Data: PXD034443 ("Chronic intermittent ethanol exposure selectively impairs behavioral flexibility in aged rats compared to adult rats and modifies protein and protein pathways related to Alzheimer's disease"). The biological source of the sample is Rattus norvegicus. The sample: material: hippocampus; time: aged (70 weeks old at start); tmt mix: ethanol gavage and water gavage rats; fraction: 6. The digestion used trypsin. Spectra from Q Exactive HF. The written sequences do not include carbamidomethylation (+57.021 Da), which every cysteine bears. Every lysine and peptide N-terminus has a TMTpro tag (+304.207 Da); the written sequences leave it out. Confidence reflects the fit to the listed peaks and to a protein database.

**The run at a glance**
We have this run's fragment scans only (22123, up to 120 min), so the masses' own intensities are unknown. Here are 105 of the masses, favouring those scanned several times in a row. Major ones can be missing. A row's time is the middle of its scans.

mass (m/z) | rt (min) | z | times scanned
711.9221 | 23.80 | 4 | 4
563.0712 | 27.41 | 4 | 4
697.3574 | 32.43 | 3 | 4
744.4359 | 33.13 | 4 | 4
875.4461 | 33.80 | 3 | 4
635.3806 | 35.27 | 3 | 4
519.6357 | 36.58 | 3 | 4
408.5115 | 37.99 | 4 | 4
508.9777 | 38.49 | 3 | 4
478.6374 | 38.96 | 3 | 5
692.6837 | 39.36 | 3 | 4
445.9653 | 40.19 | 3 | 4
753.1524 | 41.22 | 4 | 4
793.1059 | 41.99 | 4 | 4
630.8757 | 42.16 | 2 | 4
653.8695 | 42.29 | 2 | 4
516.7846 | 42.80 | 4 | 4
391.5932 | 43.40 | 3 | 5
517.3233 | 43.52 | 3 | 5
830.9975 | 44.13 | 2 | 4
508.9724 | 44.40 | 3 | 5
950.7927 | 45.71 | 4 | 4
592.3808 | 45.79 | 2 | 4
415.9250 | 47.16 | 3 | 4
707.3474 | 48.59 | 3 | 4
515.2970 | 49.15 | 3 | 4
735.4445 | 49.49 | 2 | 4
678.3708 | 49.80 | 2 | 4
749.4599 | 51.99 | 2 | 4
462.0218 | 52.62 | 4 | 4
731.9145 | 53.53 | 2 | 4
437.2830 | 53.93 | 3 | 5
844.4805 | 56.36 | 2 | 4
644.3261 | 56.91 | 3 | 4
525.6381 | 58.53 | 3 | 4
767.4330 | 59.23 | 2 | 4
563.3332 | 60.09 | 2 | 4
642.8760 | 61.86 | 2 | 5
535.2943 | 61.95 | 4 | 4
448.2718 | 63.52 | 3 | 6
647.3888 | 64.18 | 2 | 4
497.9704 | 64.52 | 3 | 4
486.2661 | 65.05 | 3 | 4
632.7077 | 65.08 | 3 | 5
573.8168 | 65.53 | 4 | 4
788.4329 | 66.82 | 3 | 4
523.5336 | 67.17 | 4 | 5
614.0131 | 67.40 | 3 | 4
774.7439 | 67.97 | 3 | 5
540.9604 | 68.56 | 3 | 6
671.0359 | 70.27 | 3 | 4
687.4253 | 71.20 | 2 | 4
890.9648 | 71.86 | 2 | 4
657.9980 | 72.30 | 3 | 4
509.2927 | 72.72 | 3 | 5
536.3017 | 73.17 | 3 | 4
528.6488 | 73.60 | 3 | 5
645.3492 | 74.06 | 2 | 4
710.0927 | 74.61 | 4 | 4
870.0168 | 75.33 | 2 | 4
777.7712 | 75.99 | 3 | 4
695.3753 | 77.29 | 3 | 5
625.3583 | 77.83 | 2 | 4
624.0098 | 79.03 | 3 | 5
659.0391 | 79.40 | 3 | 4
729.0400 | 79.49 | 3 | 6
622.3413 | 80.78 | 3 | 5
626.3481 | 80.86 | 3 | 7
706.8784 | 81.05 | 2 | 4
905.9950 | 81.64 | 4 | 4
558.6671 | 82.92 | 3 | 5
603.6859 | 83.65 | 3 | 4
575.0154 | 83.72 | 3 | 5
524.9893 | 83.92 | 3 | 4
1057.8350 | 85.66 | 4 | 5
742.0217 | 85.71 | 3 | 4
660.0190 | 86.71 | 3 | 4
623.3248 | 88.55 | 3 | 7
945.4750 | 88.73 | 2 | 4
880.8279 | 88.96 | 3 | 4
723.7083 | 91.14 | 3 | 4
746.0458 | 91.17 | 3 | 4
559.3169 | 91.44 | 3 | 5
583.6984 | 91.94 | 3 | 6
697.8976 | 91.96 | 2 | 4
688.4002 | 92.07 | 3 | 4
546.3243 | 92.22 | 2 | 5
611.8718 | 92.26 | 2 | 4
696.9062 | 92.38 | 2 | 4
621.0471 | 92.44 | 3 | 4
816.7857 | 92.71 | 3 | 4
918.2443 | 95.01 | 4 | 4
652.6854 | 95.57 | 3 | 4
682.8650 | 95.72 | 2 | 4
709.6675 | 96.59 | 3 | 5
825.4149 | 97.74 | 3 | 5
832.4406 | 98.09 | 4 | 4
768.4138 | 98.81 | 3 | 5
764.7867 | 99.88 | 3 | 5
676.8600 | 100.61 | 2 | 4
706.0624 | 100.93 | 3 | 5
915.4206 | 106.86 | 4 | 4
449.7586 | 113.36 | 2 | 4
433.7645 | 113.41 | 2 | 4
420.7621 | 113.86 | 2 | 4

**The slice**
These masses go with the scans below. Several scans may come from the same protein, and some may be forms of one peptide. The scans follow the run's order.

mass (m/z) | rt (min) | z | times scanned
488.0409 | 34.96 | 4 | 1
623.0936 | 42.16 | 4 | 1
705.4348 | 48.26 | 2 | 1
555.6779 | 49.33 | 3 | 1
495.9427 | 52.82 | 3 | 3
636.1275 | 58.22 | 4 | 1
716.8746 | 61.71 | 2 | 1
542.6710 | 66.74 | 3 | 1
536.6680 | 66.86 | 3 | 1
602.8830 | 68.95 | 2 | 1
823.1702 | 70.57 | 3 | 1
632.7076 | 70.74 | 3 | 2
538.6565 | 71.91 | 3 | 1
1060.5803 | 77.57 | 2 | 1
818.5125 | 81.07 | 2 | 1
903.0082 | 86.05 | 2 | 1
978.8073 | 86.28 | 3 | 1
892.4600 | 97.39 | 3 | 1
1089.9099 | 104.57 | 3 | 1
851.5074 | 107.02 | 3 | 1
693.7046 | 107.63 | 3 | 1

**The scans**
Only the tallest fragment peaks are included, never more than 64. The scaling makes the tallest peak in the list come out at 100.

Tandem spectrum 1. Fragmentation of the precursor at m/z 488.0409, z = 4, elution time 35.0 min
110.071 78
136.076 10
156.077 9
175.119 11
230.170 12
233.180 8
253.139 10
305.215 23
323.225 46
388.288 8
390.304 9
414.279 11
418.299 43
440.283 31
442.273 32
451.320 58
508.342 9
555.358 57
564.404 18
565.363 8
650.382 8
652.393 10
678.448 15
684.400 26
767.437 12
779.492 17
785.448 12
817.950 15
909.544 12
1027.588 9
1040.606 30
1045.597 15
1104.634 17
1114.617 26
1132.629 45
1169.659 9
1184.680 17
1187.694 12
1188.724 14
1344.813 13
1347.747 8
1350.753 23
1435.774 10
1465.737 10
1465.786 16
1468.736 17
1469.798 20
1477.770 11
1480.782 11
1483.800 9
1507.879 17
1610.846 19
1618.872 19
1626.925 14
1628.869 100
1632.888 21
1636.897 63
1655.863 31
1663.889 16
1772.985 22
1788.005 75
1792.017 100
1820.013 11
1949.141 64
Ion assignments: none made
Best match: unidentified

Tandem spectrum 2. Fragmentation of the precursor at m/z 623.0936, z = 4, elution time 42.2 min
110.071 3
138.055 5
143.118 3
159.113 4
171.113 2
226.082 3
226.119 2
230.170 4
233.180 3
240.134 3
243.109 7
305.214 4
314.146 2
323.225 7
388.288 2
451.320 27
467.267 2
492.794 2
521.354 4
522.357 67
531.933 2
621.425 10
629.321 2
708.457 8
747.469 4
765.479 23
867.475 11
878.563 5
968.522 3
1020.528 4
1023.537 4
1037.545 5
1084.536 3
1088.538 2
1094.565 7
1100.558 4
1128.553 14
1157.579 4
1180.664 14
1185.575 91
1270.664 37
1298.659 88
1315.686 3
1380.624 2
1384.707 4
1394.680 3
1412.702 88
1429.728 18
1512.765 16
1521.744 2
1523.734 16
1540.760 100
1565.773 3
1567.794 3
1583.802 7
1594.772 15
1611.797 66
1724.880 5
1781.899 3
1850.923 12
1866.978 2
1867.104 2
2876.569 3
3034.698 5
Ion assignments: 110.071 is imm. H | 143.118 is internal-GI-CO | 171.113 is internal-GI | 243.109 is internal-NQ | 305.214 is tag ion | 314.146 is internal-NQA | 451.320 is y1 | 522.357 is y2 | 621.425 is y3 | 708.457 is y4 | 747.469 is y5-H2O | 765.479 is y5 | 867.475 is b5 | 878.563 is y6 | 968.522 is b6 | 1100.558 is a7 | 1128.553 is b7 | 1157.579 is a8 | 1185.575 is b8 | 1270.664 is a9 | 1298.659 is b9 | 1384.707 is a10 | 1394.680 is b10-H2O | 1412.702 is b10 | 1512.765 is a11 | 1523.734 is b11-NH3 | 1540.760 is b11 | 1583.802 is a12 | 1594.772 is b12-NH3 | 1611.797 is b12 | 1724.880 is b13 | 1781.899 is b14 | 1850.923 is b15-H2O
Best match: RPHGDTCGINQALGSVAK (confidence 0.99)
Protein: Diacylglycerol kinase alpha (Dgka, P51556)

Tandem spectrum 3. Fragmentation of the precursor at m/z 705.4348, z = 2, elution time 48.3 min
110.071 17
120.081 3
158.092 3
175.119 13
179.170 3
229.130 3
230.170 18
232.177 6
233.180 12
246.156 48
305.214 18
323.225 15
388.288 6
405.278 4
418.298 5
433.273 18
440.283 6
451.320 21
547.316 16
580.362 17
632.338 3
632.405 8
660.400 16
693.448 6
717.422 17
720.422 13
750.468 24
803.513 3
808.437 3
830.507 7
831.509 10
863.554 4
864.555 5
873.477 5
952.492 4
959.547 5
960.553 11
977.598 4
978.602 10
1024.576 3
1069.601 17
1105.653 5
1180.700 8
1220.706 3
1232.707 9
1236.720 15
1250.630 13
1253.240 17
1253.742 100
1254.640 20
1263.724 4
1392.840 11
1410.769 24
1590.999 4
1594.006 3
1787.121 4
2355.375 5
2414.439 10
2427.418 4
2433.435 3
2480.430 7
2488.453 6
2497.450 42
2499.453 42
Ion assignments: 305.214 is tag ion | 405.278 is a1 | 433.273 is b1 | 451.320 is y1 | 547.316 is b2 | 580.362 is y2 | 632.405 is a3 | 660.400 is b3 | 693.448 is y3 | 717.422 is b4 | 750.468 is y4 | 830.507 is b5 | 863.554 is y5 | 959.547 is b6 | 977.598 is y6
Best match: QNLGIEK (confidence 0.50) or QNIGLEK (confidence 0.50)
Protein: Epiplakin 1 (Eppk1, A0A8I6AHY5)

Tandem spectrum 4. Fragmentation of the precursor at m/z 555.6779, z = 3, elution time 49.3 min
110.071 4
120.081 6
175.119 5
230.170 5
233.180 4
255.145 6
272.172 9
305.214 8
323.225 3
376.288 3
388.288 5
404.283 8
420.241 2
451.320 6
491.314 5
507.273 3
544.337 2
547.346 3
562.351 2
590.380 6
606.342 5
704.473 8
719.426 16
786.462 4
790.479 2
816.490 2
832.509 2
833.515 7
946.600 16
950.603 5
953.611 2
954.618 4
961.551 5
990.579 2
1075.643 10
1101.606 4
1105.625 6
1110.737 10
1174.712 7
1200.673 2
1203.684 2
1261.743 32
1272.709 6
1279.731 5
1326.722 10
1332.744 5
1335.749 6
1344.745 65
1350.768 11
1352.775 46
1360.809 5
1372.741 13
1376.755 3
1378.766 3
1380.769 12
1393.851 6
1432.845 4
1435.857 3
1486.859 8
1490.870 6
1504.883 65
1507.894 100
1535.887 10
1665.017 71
Ion assignments: 175.119 is y1 | 255.145 is y2-NH3 | 272.172 is y2 | 305.214 is tag ion | 376.288 is a1 | 404.283 is b1 | 491.314 is b2 | 590.380 is b3 | 704.473 is y3 | 719.426 is b4 | 816.490 is y4-NH3 | 832.509 is b5 | 833.515 is y4 | 946.600 is y5 | 961.551 is b6 | 1075.643 is y6 | 1174.712 is y7 | 1261.743 is y8 | 1393.851 is b7 | 1665.017 is prec
Best match: VSVEIEKPR (confidence 0.99)
Protein: Ketohexokinase (Khk, Q02974)

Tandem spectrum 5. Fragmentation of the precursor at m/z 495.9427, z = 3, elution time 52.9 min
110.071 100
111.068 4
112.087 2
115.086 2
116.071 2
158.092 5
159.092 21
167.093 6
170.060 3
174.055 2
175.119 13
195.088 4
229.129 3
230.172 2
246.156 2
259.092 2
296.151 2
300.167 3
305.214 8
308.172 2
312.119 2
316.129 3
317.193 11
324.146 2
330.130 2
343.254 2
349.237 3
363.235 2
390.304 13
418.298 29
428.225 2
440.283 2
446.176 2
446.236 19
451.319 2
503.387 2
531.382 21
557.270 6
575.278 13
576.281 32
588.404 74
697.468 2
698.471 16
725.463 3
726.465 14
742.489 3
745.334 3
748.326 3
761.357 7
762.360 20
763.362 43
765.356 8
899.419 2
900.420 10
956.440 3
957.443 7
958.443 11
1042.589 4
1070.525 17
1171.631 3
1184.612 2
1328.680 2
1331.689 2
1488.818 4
Ion assignments: 110.071 is imm. H | 112.087 is imm. R-NH3 | 158.092 is y1-NH3 | 159.092 is imm. W | 167.093 is internal-GH-CO | 175.119 is y1 | 195.088 is internal-GH | 229.129 is y2-NH3 | 246.156 is y2 | 259.092 is internal-EE | 296.151 is internal-HW-CO | 300.167 is y3-NH3 | 305.214 is tag ion | 308.172 is internal-LGH | 312.119 is internal-EEA-H2O | 316.129 is internal-WE | 317.193 is y3 | 324.146 is internal-HW | 330.130 is internal-EEA | 363.235 is b4^2 | 390.304 is a1 | 418.298 is b1 | 428.225 is y4-H2O | 446.236 is y4 | 503.387 is a2 | 531.382 is b2 | 557.270 is y5-H2O | 575.278 is y5 | 588.404 is b3 | 697.468 is a4 | 725.463 is b4 | 761.357 is y6
Best match: LLGHWEEAAR (confidence 0.99)
Protein: Hsc70-interacting protein (St13, P50503)

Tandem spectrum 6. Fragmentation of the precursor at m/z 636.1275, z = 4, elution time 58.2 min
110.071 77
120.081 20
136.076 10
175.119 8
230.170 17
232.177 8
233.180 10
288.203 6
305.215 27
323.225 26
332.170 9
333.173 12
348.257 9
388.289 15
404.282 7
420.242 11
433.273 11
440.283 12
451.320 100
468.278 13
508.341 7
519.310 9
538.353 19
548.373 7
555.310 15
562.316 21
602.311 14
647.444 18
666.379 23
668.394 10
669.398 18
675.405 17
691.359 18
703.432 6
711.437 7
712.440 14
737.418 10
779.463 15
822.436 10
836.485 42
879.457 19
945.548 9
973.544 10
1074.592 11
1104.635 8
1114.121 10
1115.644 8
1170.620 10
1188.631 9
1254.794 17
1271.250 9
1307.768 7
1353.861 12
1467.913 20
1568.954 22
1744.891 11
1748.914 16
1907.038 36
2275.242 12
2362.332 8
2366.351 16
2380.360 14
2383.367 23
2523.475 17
Ion assignments: 110.071 is imm. H | 120.081 is imm. F | 305.215 is tag ion | 420.242 is b1 | 451.320 is y1 | 519.310 is b2 | 666.379 is b3 | 779.463 is b4 | 836.485 is b5 | 945.548 is a6 | 973.544 is b6 | 1074.592 is b7 | 1170.620 is b8-H2O | 1188.631 is b8 | 1254.794 is y5 | 1271.250 is prec^2 | 1353.861 is y6 | 1467.913 is y7 | 1568.954 is y8
Best match: DVFLGHTNVEEIKK (confidence 0.99)
Protein: Complement C1r subcomponent (C1r, B5DEH7)

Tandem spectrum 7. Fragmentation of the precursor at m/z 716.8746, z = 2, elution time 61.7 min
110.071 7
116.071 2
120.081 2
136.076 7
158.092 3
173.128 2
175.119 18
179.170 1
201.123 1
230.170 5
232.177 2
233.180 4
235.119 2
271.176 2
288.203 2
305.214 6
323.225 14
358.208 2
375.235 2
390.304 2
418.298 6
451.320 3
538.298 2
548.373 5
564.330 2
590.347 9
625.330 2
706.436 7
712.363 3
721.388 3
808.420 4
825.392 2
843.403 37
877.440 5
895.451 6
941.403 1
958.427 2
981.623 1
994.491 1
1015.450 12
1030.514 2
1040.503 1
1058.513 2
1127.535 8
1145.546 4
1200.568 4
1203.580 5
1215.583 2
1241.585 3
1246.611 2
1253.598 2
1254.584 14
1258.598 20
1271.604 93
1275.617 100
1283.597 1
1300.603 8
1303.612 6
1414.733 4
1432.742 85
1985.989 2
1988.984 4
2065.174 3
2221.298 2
Ion assignments: 136.076 is imm. Y | 158.092 is y1-NH3 | 175.119 is y1 | 271.176 is y2-NH3 | 288.203 is y2 | 305.214 is tag ion | 358.208 is y3-NH3 | 375.235 is y3 | 390.304 is a1 | 418.298 is b1 | 538.298 is y4 | 590.347 is b3 | 625.330 is y5 | 712.363 is y6 | 721.388 is b4 | 808.420 is b5 | 825.392 is y7-H2O | 843.403 is y7 | 877.440 is b6-H2O | 895.451 is b6 | 941.403 is y8-NH3 | 958.427 is y8 | 1015.450 is y9 | 1030.514 is a7 | 1040.503 is b7-H2O | 1058.513 is b7 | 1127.535 is b8-H2O | 1145.546 is b8 | 1432.742 is prec
Best match: LGDMSSYSIR (confidence 0.99)
Protein: Tumor protein D54 (Tpd52l2, Q6PCT3)

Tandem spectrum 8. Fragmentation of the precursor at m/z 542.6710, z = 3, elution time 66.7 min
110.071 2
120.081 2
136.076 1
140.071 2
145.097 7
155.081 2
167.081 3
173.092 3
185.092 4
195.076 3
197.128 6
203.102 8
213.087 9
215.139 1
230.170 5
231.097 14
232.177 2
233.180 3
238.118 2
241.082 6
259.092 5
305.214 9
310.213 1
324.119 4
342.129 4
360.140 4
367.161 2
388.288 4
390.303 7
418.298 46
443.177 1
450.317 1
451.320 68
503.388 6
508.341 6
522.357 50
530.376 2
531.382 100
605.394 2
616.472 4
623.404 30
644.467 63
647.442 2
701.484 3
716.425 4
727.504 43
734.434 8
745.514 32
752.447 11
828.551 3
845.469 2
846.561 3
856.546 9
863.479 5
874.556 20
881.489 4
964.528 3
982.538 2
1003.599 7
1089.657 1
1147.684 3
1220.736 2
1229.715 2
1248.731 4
Ion assignments: 145.097 is internal-TA-CO | 155.081 is internal-TA-H2O | 173.092 is internal-TA | 197.128 is internal-IT-H2O | 203.102 is internal-TE-CO | 213.087 is internal-TE-H2O | 215.139 is internal-IT | 231.097 is internal-TE | 241.082 is internal-EE-H2O | 259.092 is internal-EE | 305.214 is tag ion | 342.129 is internal-TEE-H2O | 360.140 is internal-TEE | 390.303 is a1 | 418.298 is b1 | 451.320 is y1 | 503.388 is a2 | 522.357 is y2 | 531.382 is b2 | 605.394 is y3-H2O | 616.472 is a3 | 623.404 is y3 | 644.467 is b3 | 727.504 is b4-H2O | 734.434 is y4-H2O | 745.514 is b4 | 752.447 is y4 | 846.561 is a5 | 856.546 is b5-H2O | 863.479 is y5-H2O | 874.556 is b5 | 881.489 is y5 | 964.528 is y6-H2O | 982.538 is y6 | 1003.599 is b6
Best match: LIITEETAK (confidence 0.99)
Protein: Phenylalanine--tRNA ligase beta subunit (Farsb, Q68FT7)

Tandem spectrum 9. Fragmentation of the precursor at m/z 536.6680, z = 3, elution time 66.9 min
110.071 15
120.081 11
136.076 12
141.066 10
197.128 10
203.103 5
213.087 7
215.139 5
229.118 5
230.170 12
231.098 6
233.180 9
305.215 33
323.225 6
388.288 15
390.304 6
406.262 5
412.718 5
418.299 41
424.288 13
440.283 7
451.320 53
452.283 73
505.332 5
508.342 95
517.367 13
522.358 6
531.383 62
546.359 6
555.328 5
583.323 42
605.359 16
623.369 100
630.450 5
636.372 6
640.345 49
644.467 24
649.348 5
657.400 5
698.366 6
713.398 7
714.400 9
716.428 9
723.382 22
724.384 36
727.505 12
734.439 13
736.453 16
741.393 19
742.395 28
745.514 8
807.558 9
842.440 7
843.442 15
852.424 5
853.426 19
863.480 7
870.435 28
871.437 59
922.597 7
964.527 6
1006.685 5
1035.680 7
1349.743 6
Relative to scan 8, the neutral mass is about 18.01 Da lighter. The peaks in common include scan 8's b1, b2, b3, b4, y1 and y2. Moved by the same mass: that scan's y4 to 734.439, y5 to 863.480, y6 to 964.527.
Ion assignments: 305.215 is tag ion | 390.304 is a1 | 418.299 is b1 | 451.320 is y1 | 505.332 is y2-NH3 | 522.358 is y2 | 531.383 is b2 | 644.467 is b3 | 716.428 is y4-H2O | 727.505 is b4-H2O | 734.439 is y4 | 745.514 is b4 | 863.480 is y5 | 964.527 is y6
Best match: LIITEET(-18.01)AK (confidence 0.60) or LIITEE(-18.01)TAK (confidence 0.30)
Protein: Phenylalanine--tRNA ligase beta subunit (Farsb, Q68FT7)

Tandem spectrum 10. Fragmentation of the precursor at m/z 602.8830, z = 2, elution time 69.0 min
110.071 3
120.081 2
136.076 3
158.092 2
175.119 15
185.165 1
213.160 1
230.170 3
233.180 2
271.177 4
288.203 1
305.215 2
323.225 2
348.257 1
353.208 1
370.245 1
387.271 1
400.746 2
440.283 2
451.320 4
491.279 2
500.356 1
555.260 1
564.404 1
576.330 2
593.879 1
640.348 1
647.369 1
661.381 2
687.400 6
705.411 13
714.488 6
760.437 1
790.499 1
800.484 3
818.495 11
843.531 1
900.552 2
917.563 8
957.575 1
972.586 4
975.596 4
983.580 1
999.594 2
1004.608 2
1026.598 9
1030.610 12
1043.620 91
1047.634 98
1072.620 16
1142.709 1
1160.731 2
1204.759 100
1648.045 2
Ion assignments: 158.092 is y1-NH3 | 175.119 is y1 | 271.177 is y2-NH3 | 288.203 is y2 | 305.215 is tag ion | 370.245 is y3-NH3 | 387.271 is y3 | 491.279 is b2 | 500.356 is y4 | 593.879 is prec-H2O^2 | 687.400 is b4-H2O | 705.411 is b4 | 714.488 is y6 | 790.499 is a5 | 800.484 is b5-H2O | 818.495 is b5 | 843.531 is y7 | 917.563 is b6 | 1204.759 is prec
Best match: GELTIVLR (confidence 0.99)
Protein: Synaptotagmin-like protein 5 (Sytl5, Q812E4)

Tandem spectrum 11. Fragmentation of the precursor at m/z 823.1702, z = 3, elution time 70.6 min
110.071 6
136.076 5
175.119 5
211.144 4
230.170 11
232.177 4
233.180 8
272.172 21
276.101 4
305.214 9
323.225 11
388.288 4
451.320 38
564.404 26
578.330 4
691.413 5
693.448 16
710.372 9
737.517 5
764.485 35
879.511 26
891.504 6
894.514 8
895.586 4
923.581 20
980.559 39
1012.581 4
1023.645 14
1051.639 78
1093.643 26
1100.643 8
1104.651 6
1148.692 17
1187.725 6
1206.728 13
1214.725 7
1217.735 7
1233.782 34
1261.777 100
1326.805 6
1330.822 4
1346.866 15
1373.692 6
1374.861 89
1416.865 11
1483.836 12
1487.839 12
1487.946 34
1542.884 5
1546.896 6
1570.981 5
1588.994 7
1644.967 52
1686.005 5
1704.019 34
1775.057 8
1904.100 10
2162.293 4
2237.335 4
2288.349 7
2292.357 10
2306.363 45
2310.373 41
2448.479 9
Ion assignments: 211.144 is internal-PL | 305.214 is tag ion | 451.320 is y1 | 564.404 is y2 | 693.448 is y3 | 737.517 is b1 | 764.485 is y4 | 879.511 is y5 | 895.586 is a3 | 923.581 is b3 | 980.559 is y6 | 1023.645 is a4 | 1051.639 is b4 | 1093.643 is y7 | 1148.692 is b5 | 1206.728 is y8 | 1233.782 is a6 | 1261.777 is b6 | 1346.866 is a7 | 1374.861 is b7 | 1416.865 is y10 | 1487.946 is b8 | 1570.981 is b9-H2O | 1588.994 is b9 | 1686.005 is b10-H2O | 1704.019 is b10 | 1775.057 is b11 | 1904.100 is b12
Best match: KGEQPLLLTN(+0.98)AELK (confidence 0.99)
Protein: Solute carrier family 22 member 23 (Slc22a23, Q9QZG1)

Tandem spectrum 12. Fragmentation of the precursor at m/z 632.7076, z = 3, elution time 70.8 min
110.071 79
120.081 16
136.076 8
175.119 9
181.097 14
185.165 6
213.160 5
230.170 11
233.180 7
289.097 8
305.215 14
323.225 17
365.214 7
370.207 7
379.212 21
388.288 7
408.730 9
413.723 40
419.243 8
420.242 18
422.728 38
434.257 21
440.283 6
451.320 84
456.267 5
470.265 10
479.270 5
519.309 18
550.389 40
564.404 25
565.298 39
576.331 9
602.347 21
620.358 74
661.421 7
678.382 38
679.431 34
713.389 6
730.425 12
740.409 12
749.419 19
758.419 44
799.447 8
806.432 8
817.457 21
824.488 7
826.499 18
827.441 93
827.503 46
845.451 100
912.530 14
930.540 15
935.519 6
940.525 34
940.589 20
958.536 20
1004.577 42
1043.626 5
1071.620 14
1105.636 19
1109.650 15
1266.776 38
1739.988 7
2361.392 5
Ion assignments: 110.071 is imm. H | 120.081 is imm. F | 305.215 is tag ion | 370.207 is b4-H2O^2 | 379.212 is b4^2 | 413.723 is b5-H2O^2 | 420.242 is b1 | 422.728 is b5^2 | 451.320 is y1 | 470.265 is b6-H2O^2 | 479.270 is b6^2 | 519.309 is b2 | 550.389 is y2 | 602.347 is b3-H2O | 620.358 is b3 | 661.421 is y3-H2O | 679.431 is y3 | 730.425 is y10-NH3^2 | 826.499 is y4
Best match: DVTHSIIFEVK (confidence 0.99)
Protein: Ubiquitin-like modifier-activating enzyme ATG7 (Atg7, Q641Y5)

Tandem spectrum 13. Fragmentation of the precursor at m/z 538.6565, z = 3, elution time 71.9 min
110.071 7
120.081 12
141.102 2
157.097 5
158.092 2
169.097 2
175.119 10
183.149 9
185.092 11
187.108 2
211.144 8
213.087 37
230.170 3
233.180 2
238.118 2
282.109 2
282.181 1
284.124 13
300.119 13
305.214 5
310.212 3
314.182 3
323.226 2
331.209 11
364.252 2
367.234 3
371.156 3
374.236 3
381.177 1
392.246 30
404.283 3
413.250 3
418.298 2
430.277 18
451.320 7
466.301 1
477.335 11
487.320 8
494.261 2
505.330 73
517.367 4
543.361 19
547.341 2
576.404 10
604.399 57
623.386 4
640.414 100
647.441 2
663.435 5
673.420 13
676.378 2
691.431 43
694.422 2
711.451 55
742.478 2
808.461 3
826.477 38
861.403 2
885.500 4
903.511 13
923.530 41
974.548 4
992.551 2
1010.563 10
Ion assignments: 141.102 is internal-AP-CO | 157.097 is internal-VG | 158.092 is y1-NH3 | 169.097 is internal-AP | 175.119 is y1 | 183.149 is internal-PL-CO | 185.092 is internal-SP | 187.108 is internal-VS | 211.144 is internal-PL | 213.087 is internal-PD | 282.109 is internal-SPD-H2O | 282.181 is internal-APL | 284.124 is internal-PDA | 300.119 is internal-SPD | 305.214 is tag ion | 310.212 is internal-PLV | 314.182 is y3-NH3 | 331.209 is y3 | 364.252 is a1 | 367.234 is internal-PLVG | 371.156 is internal-SPDA | 381.177 is internal-PDAP | 392.246 is b1 | 413.250 is y4-NH3 | 430.277 is y4 | 466.301 is internal-PLVGV | 477.335 is a2 | 487.320 is b2-H2O | 494.261 is internal-PDAPL | 505.330 is b2 | 543.361 is y5 | 576.404 is a3 | 604.399 is b3 | 623.386 is y6-NH3 | 640.414 is y6 | 663.435 is a4 | 673.420 is b4-H2O | 691.431 is b4 | 694.422 is y7-NH3 | 711.451 is y7 | 808.461 is y8-H2O | 826.477 is y8 | 885.500 is b6-H2O | 903.511 is b6 | 923.530 is y9 | 974.548 is b7 | 992.551 is y10-H2O | 1010.563 is y10
Best match: SLVSPDAPLVGVR (confidence 0.99)
Protein: Immunity-related GTPase Q (Irgq, A0ABK0M2S5)

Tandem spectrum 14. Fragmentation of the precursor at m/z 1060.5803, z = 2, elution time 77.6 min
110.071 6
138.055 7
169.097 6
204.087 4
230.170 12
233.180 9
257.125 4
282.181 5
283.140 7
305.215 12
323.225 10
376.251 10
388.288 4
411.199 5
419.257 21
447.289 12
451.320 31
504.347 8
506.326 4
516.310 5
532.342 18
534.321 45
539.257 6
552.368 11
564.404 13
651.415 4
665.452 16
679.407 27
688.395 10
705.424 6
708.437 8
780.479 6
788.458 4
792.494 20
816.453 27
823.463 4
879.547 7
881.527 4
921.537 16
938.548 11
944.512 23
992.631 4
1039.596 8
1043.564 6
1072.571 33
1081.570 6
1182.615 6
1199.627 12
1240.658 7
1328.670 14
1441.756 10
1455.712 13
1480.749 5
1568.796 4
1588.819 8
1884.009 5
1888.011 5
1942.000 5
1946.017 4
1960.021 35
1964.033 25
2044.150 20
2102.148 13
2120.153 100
Ion assignments: 305.215 is tag ion | 419.257 is b1 | 451.320 is y1 | 504.347 is a2 | 532.342 is b2 | 552.368 is y2 | 651.415 is a3 | 665.452 is y3 | 679.407 is b3 | 780.479 is y4 | 792.494 is b4 | 881.527 is y5 | 921.537 is b5 | 938.548 is y6 | 1039.596 is y7 | 1081.570 is b6 | 1182.615 is b7 | 1199.627 is y8 | 1328.670 is y9 | 1441.756 is y10 | 1455.712 is b10 | 1568.796 is b11 | 1588.819 is y11 | 2120.153 is prec
Best match: NIFIECTGTDLTK (confidence 0.99)
Protein: Phenylalanine--tRNA ligase beta subunit (Farsb, Q68FT7)

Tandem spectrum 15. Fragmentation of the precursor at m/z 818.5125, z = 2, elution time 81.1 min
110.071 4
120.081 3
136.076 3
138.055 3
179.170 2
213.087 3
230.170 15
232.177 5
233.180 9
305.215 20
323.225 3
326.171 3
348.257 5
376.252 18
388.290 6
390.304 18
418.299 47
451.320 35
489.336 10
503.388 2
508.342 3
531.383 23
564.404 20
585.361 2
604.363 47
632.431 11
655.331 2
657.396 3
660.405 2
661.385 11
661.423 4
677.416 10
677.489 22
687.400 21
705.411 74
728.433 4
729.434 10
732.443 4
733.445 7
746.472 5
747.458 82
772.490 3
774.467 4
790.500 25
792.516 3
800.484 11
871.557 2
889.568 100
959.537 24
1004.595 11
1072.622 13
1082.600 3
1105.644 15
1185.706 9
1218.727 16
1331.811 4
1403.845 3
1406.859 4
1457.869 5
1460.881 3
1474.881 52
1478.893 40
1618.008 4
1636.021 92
Ion assignments: 213.087 is internal-DP | 305.215 is tag ion | 326.171 is internal-PDI | 390.304 is a1 | 418.299 is b1 | 451.320 is y1 | 503.388 is a2 | 531.383 is b2 | 564.404 is y2 | 632.431 is b3 | 677.489 is y3 | 747.458 is b4 | 792.516 is y4 | 871.557 is y5-H2O | 889.568 is y5 | 959.537 is b6 | 1004.595 is y6 | 1072.622 is b7 | 1105.644 is y7 | 1185.706 is b8 | 1218.727 is y8 | 1636.021 is prec
Best match: IITDPDILK (confidence 0.99)
Protein: Diacylglycerol kinase alpha (Dgka, P51556)

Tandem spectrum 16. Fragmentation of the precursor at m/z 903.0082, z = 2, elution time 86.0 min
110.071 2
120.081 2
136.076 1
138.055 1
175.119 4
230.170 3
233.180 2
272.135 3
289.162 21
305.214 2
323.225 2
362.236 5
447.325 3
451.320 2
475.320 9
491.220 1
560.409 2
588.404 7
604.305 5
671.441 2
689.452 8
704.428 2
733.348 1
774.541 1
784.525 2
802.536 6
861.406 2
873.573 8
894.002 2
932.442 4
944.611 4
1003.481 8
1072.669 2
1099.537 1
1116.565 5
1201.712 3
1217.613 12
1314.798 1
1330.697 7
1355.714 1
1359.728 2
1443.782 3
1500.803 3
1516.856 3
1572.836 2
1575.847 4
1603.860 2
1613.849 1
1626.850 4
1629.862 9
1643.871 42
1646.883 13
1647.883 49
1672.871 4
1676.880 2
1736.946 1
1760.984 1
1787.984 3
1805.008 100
Ion assignments: 175.119 is y1 | 272.135 is y2-NH3 | 289.162 is y2 | 305.214 is tag ion | 362.236 is b1 | 447.325 is a2 | 475.320 is b2 | 491.220 is y4 | 560.409 is a3 | 588.404 is b3 | 604.305 is y5 | 671.441 is b4-H2O | 689.452 is b4 | 733.348 is y6 | 774.541 is a5 | 784.525 is b5-H2O | 802.536 is b5 | 861.406 is y7 | 873.573 is b6 | 894.002 is prec-H2O^2 | 932.442 is y8 | 944.611 is b7 | 1003.481 is y9 | 1072.669 is b8 | 1099.537 is y10-NH3 | 1116.565 is y10 | 1201.712 is b9 | 1217.613 is y11 | 1314.798 is b10 | 1330.697 is y12 | 1443.782 is y13 | 1516.856 is b12 | 1805.008 is prec
Best match: GLITIAAQELSDNR (confidence 0.99)
Protein: Copine-2 (Cpne2, F1M1L9)

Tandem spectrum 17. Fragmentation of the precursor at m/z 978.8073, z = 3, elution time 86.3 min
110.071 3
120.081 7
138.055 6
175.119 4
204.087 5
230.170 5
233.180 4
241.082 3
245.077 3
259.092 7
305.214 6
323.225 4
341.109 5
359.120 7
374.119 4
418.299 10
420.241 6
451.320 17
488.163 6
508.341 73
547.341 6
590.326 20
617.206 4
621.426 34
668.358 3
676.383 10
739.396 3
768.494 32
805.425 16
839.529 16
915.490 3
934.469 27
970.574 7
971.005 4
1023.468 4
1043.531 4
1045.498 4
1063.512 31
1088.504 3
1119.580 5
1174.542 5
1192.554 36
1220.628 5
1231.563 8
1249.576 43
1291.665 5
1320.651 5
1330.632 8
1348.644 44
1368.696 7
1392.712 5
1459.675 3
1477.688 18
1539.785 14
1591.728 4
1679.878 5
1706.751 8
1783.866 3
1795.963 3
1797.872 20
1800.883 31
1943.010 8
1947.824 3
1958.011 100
Ion assignments: 120.081 is imm. F | 241.082 is internal-EE-H2O | 245.077 is internal-DE | 259.092 is internal-EE | 305.214 is tag ion | 341.109 is internal-END-H2O | 359.120 is internal-END | 374.119 is internal-DEE | 418.299 is b1 | 451.320 is y1 | 488.163 is internal-ENDE | 508.341 is y2 | 547.341 is b2 | 621.426 is y3 | 676.383 is b3 | 768.494 is y4 | 805.425 is b4 | 839.529 is y5 | 934.469 is b5 | 970.574 is y6 | 1045.498 is b6-H2O | 1063.512 is b6 | 1174.542 is b7-H2O | 1192.554 is b7 | 1231.563 is b8-H2O | 1249.576 is b8 | 1320.651 is a9 | 1330.632 is b9-H2O | 1348.644 is b9 | 1459.675 is b10-H2O | 1477.688 is b10 | 1591.728 is b11 | 1706.751 is b12 | 1947.824 is b14-NH3
Best match: LEEEEEEGVENDEEMAFLGK (confidence 0.99)
Protein: AT-rich interaction domain 1A (Arid1a, D4A3E3)

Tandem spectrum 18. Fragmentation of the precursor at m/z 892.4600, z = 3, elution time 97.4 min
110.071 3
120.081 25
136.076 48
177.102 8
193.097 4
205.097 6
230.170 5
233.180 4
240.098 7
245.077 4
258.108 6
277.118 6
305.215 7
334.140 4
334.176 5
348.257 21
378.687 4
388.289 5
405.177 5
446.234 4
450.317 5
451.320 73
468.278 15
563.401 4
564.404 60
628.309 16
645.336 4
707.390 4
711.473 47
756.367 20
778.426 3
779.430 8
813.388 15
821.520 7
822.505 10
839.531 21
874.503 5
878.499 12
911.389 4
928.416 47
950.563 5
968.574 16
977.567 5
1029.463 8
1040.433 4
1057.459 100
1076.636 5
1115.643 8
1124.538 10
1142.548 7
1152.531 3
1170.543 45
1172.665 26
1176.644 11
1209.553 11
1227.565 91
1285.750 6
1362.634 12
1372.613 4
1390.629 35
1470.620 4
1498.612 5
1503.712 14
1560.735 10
Ion assignments: 120.081 is imm. F | 136.076 is imm. Y | 177.102 is internal-GF-CO | 205.097 is internal-GF | 240.098 is internal-EQ-H2O | 245.077 is internal-DE | 258.108 is internal-EQ | 277.118 is internal-FE | 305.215 is tag ion | 334.140 is internal-GFE | 334.176 is internal-IGY | 405.177 is internal-FEQ | 451.320 is y1 | 468.278 is b1 | 564.404 is y2 | 628.309 is b2 | 711.473 is y3 | 756.367 is b3 | 813.388 is b4 | 821.520 is y4-H2O | 822.505 is y4-NH3 | 839.531 is y4 | 911.389 is b5-NH3 | 928.416 is b5 | 950.563 is y5-H2O | 968.574 is y5 | 1029.463 is a6 | 1040.433 is b6-NH3 | 1057.459 is b6 | 1115.643 is y6 | 1142.548 is a7 | 1152.531 is b7-H2O | 1170.543 is b7 | 1172.665 is y7 | 1209.553 is b8-H2O | 1227.565 is b8 | 1285.750 is y8 | 1362.634 is a9 | 1372.613 is b9-H2O | 1390.629 is b9 | 1503.712 is b10 | 1560.735 is b11
Best match: YCQGDEIGYLGFEQFLK (confidence 0.99)
Protein: Diacylglycerol kinase alpha (Dgka, P51556)

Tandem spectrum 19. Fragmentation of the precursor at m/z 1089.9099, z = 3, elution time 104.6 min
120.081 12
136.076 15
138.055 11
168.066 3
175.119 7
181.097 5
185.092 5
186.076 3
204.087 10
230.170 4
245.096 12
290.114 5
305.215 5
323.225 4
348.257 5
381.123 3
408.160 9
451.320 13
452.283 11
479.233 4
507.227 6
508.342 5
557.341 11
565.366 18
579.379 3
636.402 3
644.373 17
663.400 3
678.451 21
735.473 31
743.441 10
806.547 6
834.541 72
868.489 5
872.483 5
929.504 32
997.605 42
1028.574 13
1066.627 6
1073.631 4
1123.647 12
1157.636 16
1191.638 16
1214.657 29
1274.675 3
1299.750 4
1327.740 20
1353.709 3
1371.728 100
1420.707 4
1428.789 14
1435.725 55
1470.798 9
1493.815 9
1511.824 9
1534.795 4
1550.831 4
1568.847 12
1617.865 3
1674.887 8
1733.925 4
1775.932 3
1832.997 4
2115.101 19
Ion assignments: 120.081 is imm. F | 136.076 is imm. Y | 175.119 is y1 | 185.092 is internal-SP | 245.096 is internal-PM(+15.99) | 305.215 is tag ion | 381.123 is internal-YCG | 408.160 is internal-PM(+15.99)Y | 452.283 is b1 | 507.227 is internal-VPM(+15.99)Y | 557.341 is y5 | 565.366 is b2 | 644.373 is y6 | 678.451 is b3 | 735.473 is b4 | 743.441 is y7 | 806.547 is a5 | 834.541 is b5 | 872.483 is y8 | 929.504 is y9 | 997.605 is b6 | 1028.574 is y10 | 1157.636 is b7 | 1191.638 is y11 | 1214.657 is b8 | 1274.675 is y12-CH4SO | 1299.750 is a9 | 1327.740 is b9 | 1371.728 is y13-CH4SO | 1428.789 is b10 | 1435.725 is y13 | 1470.798 is y14-CH4SO | 1511.824 is b11-H2O | 1534.795 is y14 | 1568.847 is b12-H2O | 1617.865 is y15-CH4SO | 1674.887 is y16-CH4SO | 1733.925 is b13 | 1775.932 is y17-CH4SO | 1832.997 is b14
Best match: FIIGVYCGLTTGFVPM(+15.99)YVGEVSPTALR (confidence 0.99)
Protein: Solute carrier family 2, facilitated glucose transporter member 1 (Slc2a1, P11167)

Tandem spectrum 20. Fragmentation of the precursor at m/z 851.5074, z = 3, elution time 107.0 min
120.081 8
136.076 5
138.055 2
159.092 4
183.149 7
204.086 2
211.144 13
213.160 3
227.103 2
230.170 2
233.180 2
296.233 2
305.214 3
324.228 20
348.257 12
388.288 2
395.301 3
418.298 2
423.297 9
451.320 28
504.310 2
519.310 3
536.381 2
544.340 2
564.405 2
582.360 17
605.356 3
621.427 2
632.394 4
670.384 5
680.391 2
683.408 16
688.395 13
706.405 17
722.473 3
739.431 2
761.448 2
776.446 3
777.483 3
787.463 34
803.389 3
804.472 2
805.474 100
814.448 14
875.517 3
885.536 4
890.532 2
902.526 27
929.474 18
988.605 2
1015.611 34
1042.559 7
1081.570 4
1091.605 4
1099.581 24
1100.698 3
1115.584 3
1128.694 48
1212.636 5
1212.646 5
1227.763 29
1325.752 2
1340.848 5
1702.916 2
Ion assignments: 183.149 is internal-PL-CO | 211.144 is internal-PL | 213.160 is internal-LV | 305.214 is tag ion | 324.228 is internal-PLL | 348.257 is a1 | 423.297 is internal-VPLL | 451.320 is y1 | 504.310 is b3 | 536.381 is internal-PLLVL | 582.360 is y2 | 605.356 is b4 | 683.408 is y3 | 688.395 is b5-H2O | 706.405 is b5 | 777.483 is a6 | 787.463 is b6-H2O | 805.474 is b6 | 814.448 is y4 | 902.526 is b7 | 929.474 is y5 | 1015.611 is b8 | 1042.559 is y6 | 1081.570 is y7-H2O | 1099.581 is y7 | 1100.698 is a9 | 1128.694 is b9 | 1227.763 is b10 | 1325.752 is y9 | 1340.848 is b11
Best match: AGATTVPLLVLLGIDMTMK (confidence 0.99)
Protein: Diacylglycerol kinase alpha (Dgka, P51556)

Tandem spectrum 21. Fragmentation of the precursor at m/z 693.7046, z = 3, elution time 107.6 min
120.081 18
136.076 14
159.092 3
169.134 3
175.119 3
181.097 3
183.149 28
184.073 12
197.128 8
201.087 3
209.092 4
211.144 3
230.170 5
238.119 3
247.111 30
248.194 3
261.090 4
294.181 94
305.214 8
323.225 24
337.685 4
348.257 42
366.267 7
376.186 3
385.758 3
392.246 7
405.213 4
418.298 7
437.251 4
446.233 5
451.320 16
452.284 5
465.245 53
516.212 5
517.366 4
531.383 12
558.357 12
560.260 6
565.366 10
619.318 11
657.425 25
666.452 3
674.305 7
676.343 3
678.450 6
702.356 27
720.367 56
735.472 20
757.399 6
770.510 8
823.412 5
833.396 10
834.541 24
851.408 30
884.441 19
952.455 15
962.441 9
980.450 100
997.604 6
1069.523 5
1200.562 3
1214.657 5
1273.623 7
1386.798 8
Relative to scan 19, this peptide measures about 1188.62 Da lighter. The peaks in common include that scan's b1, b2, b3, b4, b5, b6 and b8. Moved by the same mass: that scan's y13 to 247.111 (y2 here).
Ion assignments: 120.081 is imm. F | 136.076 is imm. Y | 247.111 is y2 | 305.214 is tag ion | 452.284 is b1 | 565.366 is b2 | 678.450 is b3 | 735.472 is b4 | 834.541 is b5 | 997.604 is b6 | 1214.657 is b8
Best match: FIIGVYCGLTTGFVPM (confidence 0.90)
Protein: Solute carrier family 2, facilitated glucose transporter member 1 (Slc2a1, P11167)

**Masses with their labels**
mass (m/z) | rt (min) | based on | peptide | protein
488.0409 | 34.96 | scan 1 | no label | -
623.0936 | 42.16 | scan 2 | RPHGDTCGINQALGSVAK | Dgka
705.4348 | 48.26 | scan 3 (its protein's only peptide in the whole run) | QNLGIEK (I or L uncertain) | Eppk1 (rests on one peptide)
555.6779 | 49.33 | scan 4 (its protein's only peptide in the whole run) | VSVEIEKPR | Khk (rests on one peptide)
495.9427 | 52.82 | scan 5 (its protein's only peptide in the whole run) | LLGHWEEAAR | St13 (rests on one peptide)
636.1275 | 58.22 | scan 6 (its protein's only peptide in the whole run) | DVFLGHTNVEEIKK | C1r (rests on one peptide)
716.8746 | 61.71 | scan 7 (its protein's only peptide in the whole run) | LGDMSSYSIR | Tpd52l2 (rests on one peptide)
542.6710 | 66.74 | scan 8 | LIITEETAK | Farsb
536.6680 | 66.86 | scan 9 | LIITEET(-18.01)AK (site uncertain) | Farsb
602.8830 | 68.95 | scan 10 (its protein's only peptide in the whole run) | GELTIVLR | Sytl5 (rests on one peptide)
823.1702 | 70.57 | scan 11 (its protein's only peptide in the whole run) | KGEQPLLLTN(+0.98)AELK | Slc22a23 (rests on one peptide)
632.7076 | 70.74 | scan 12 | DVTHSIIFEVK | Atg7
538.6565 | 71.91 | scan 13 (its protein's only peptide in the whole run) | SLVSPDAPLVGVR | Irgq (rests on one peptide)
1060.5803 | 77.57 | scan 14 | NIFIECTGTDLTK | Farsb
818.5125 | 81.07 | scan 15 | IITDPDILK | Dgka
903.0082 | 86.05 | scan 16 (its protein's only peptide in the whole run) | GLITIAAQELSDNR | Cpne2 (rests on one peptide)
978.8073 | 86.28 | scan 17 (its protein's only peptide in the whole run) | LEEEEEEGVENDEEMAFLGK | Arid1a (rests on one peptide)
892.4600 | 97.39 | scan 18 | YCQGDEIGYLGFEQFLK | Dgka
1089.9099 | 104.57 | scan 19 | FIIGVYCGLTTGFVPM(+15.99)YVGEVSPTALR | Slc2a1
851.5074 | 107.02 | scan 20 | AGATTVPLLVLLGIDMTMK | Dgka
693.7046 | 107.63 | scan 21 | FIIGVYCGLTTGFVPM | Slc2a1

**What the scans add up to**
- Scans 2, 15, 18 and 20: 4 peptides of Diacylglycerol kinase alpha (Dgka, P51556). These scans cover residues 39-55, 181-199 and 609-635 of its 727 residues.
- Scans 8, 9 and 14: 2 peptides of Phenylalanine--tRNA ligase beta subunit (Farsb, Q68FT7). These scans cover residues 108-116 and 250-262 of its 589 residues.
- Scans 19 and 21: 2 peptides of Solute carrier family 2, facilitated glucose transporter member 1 (Slc2a1, P11167). These scans cover residues 127-153 of its 492 residues.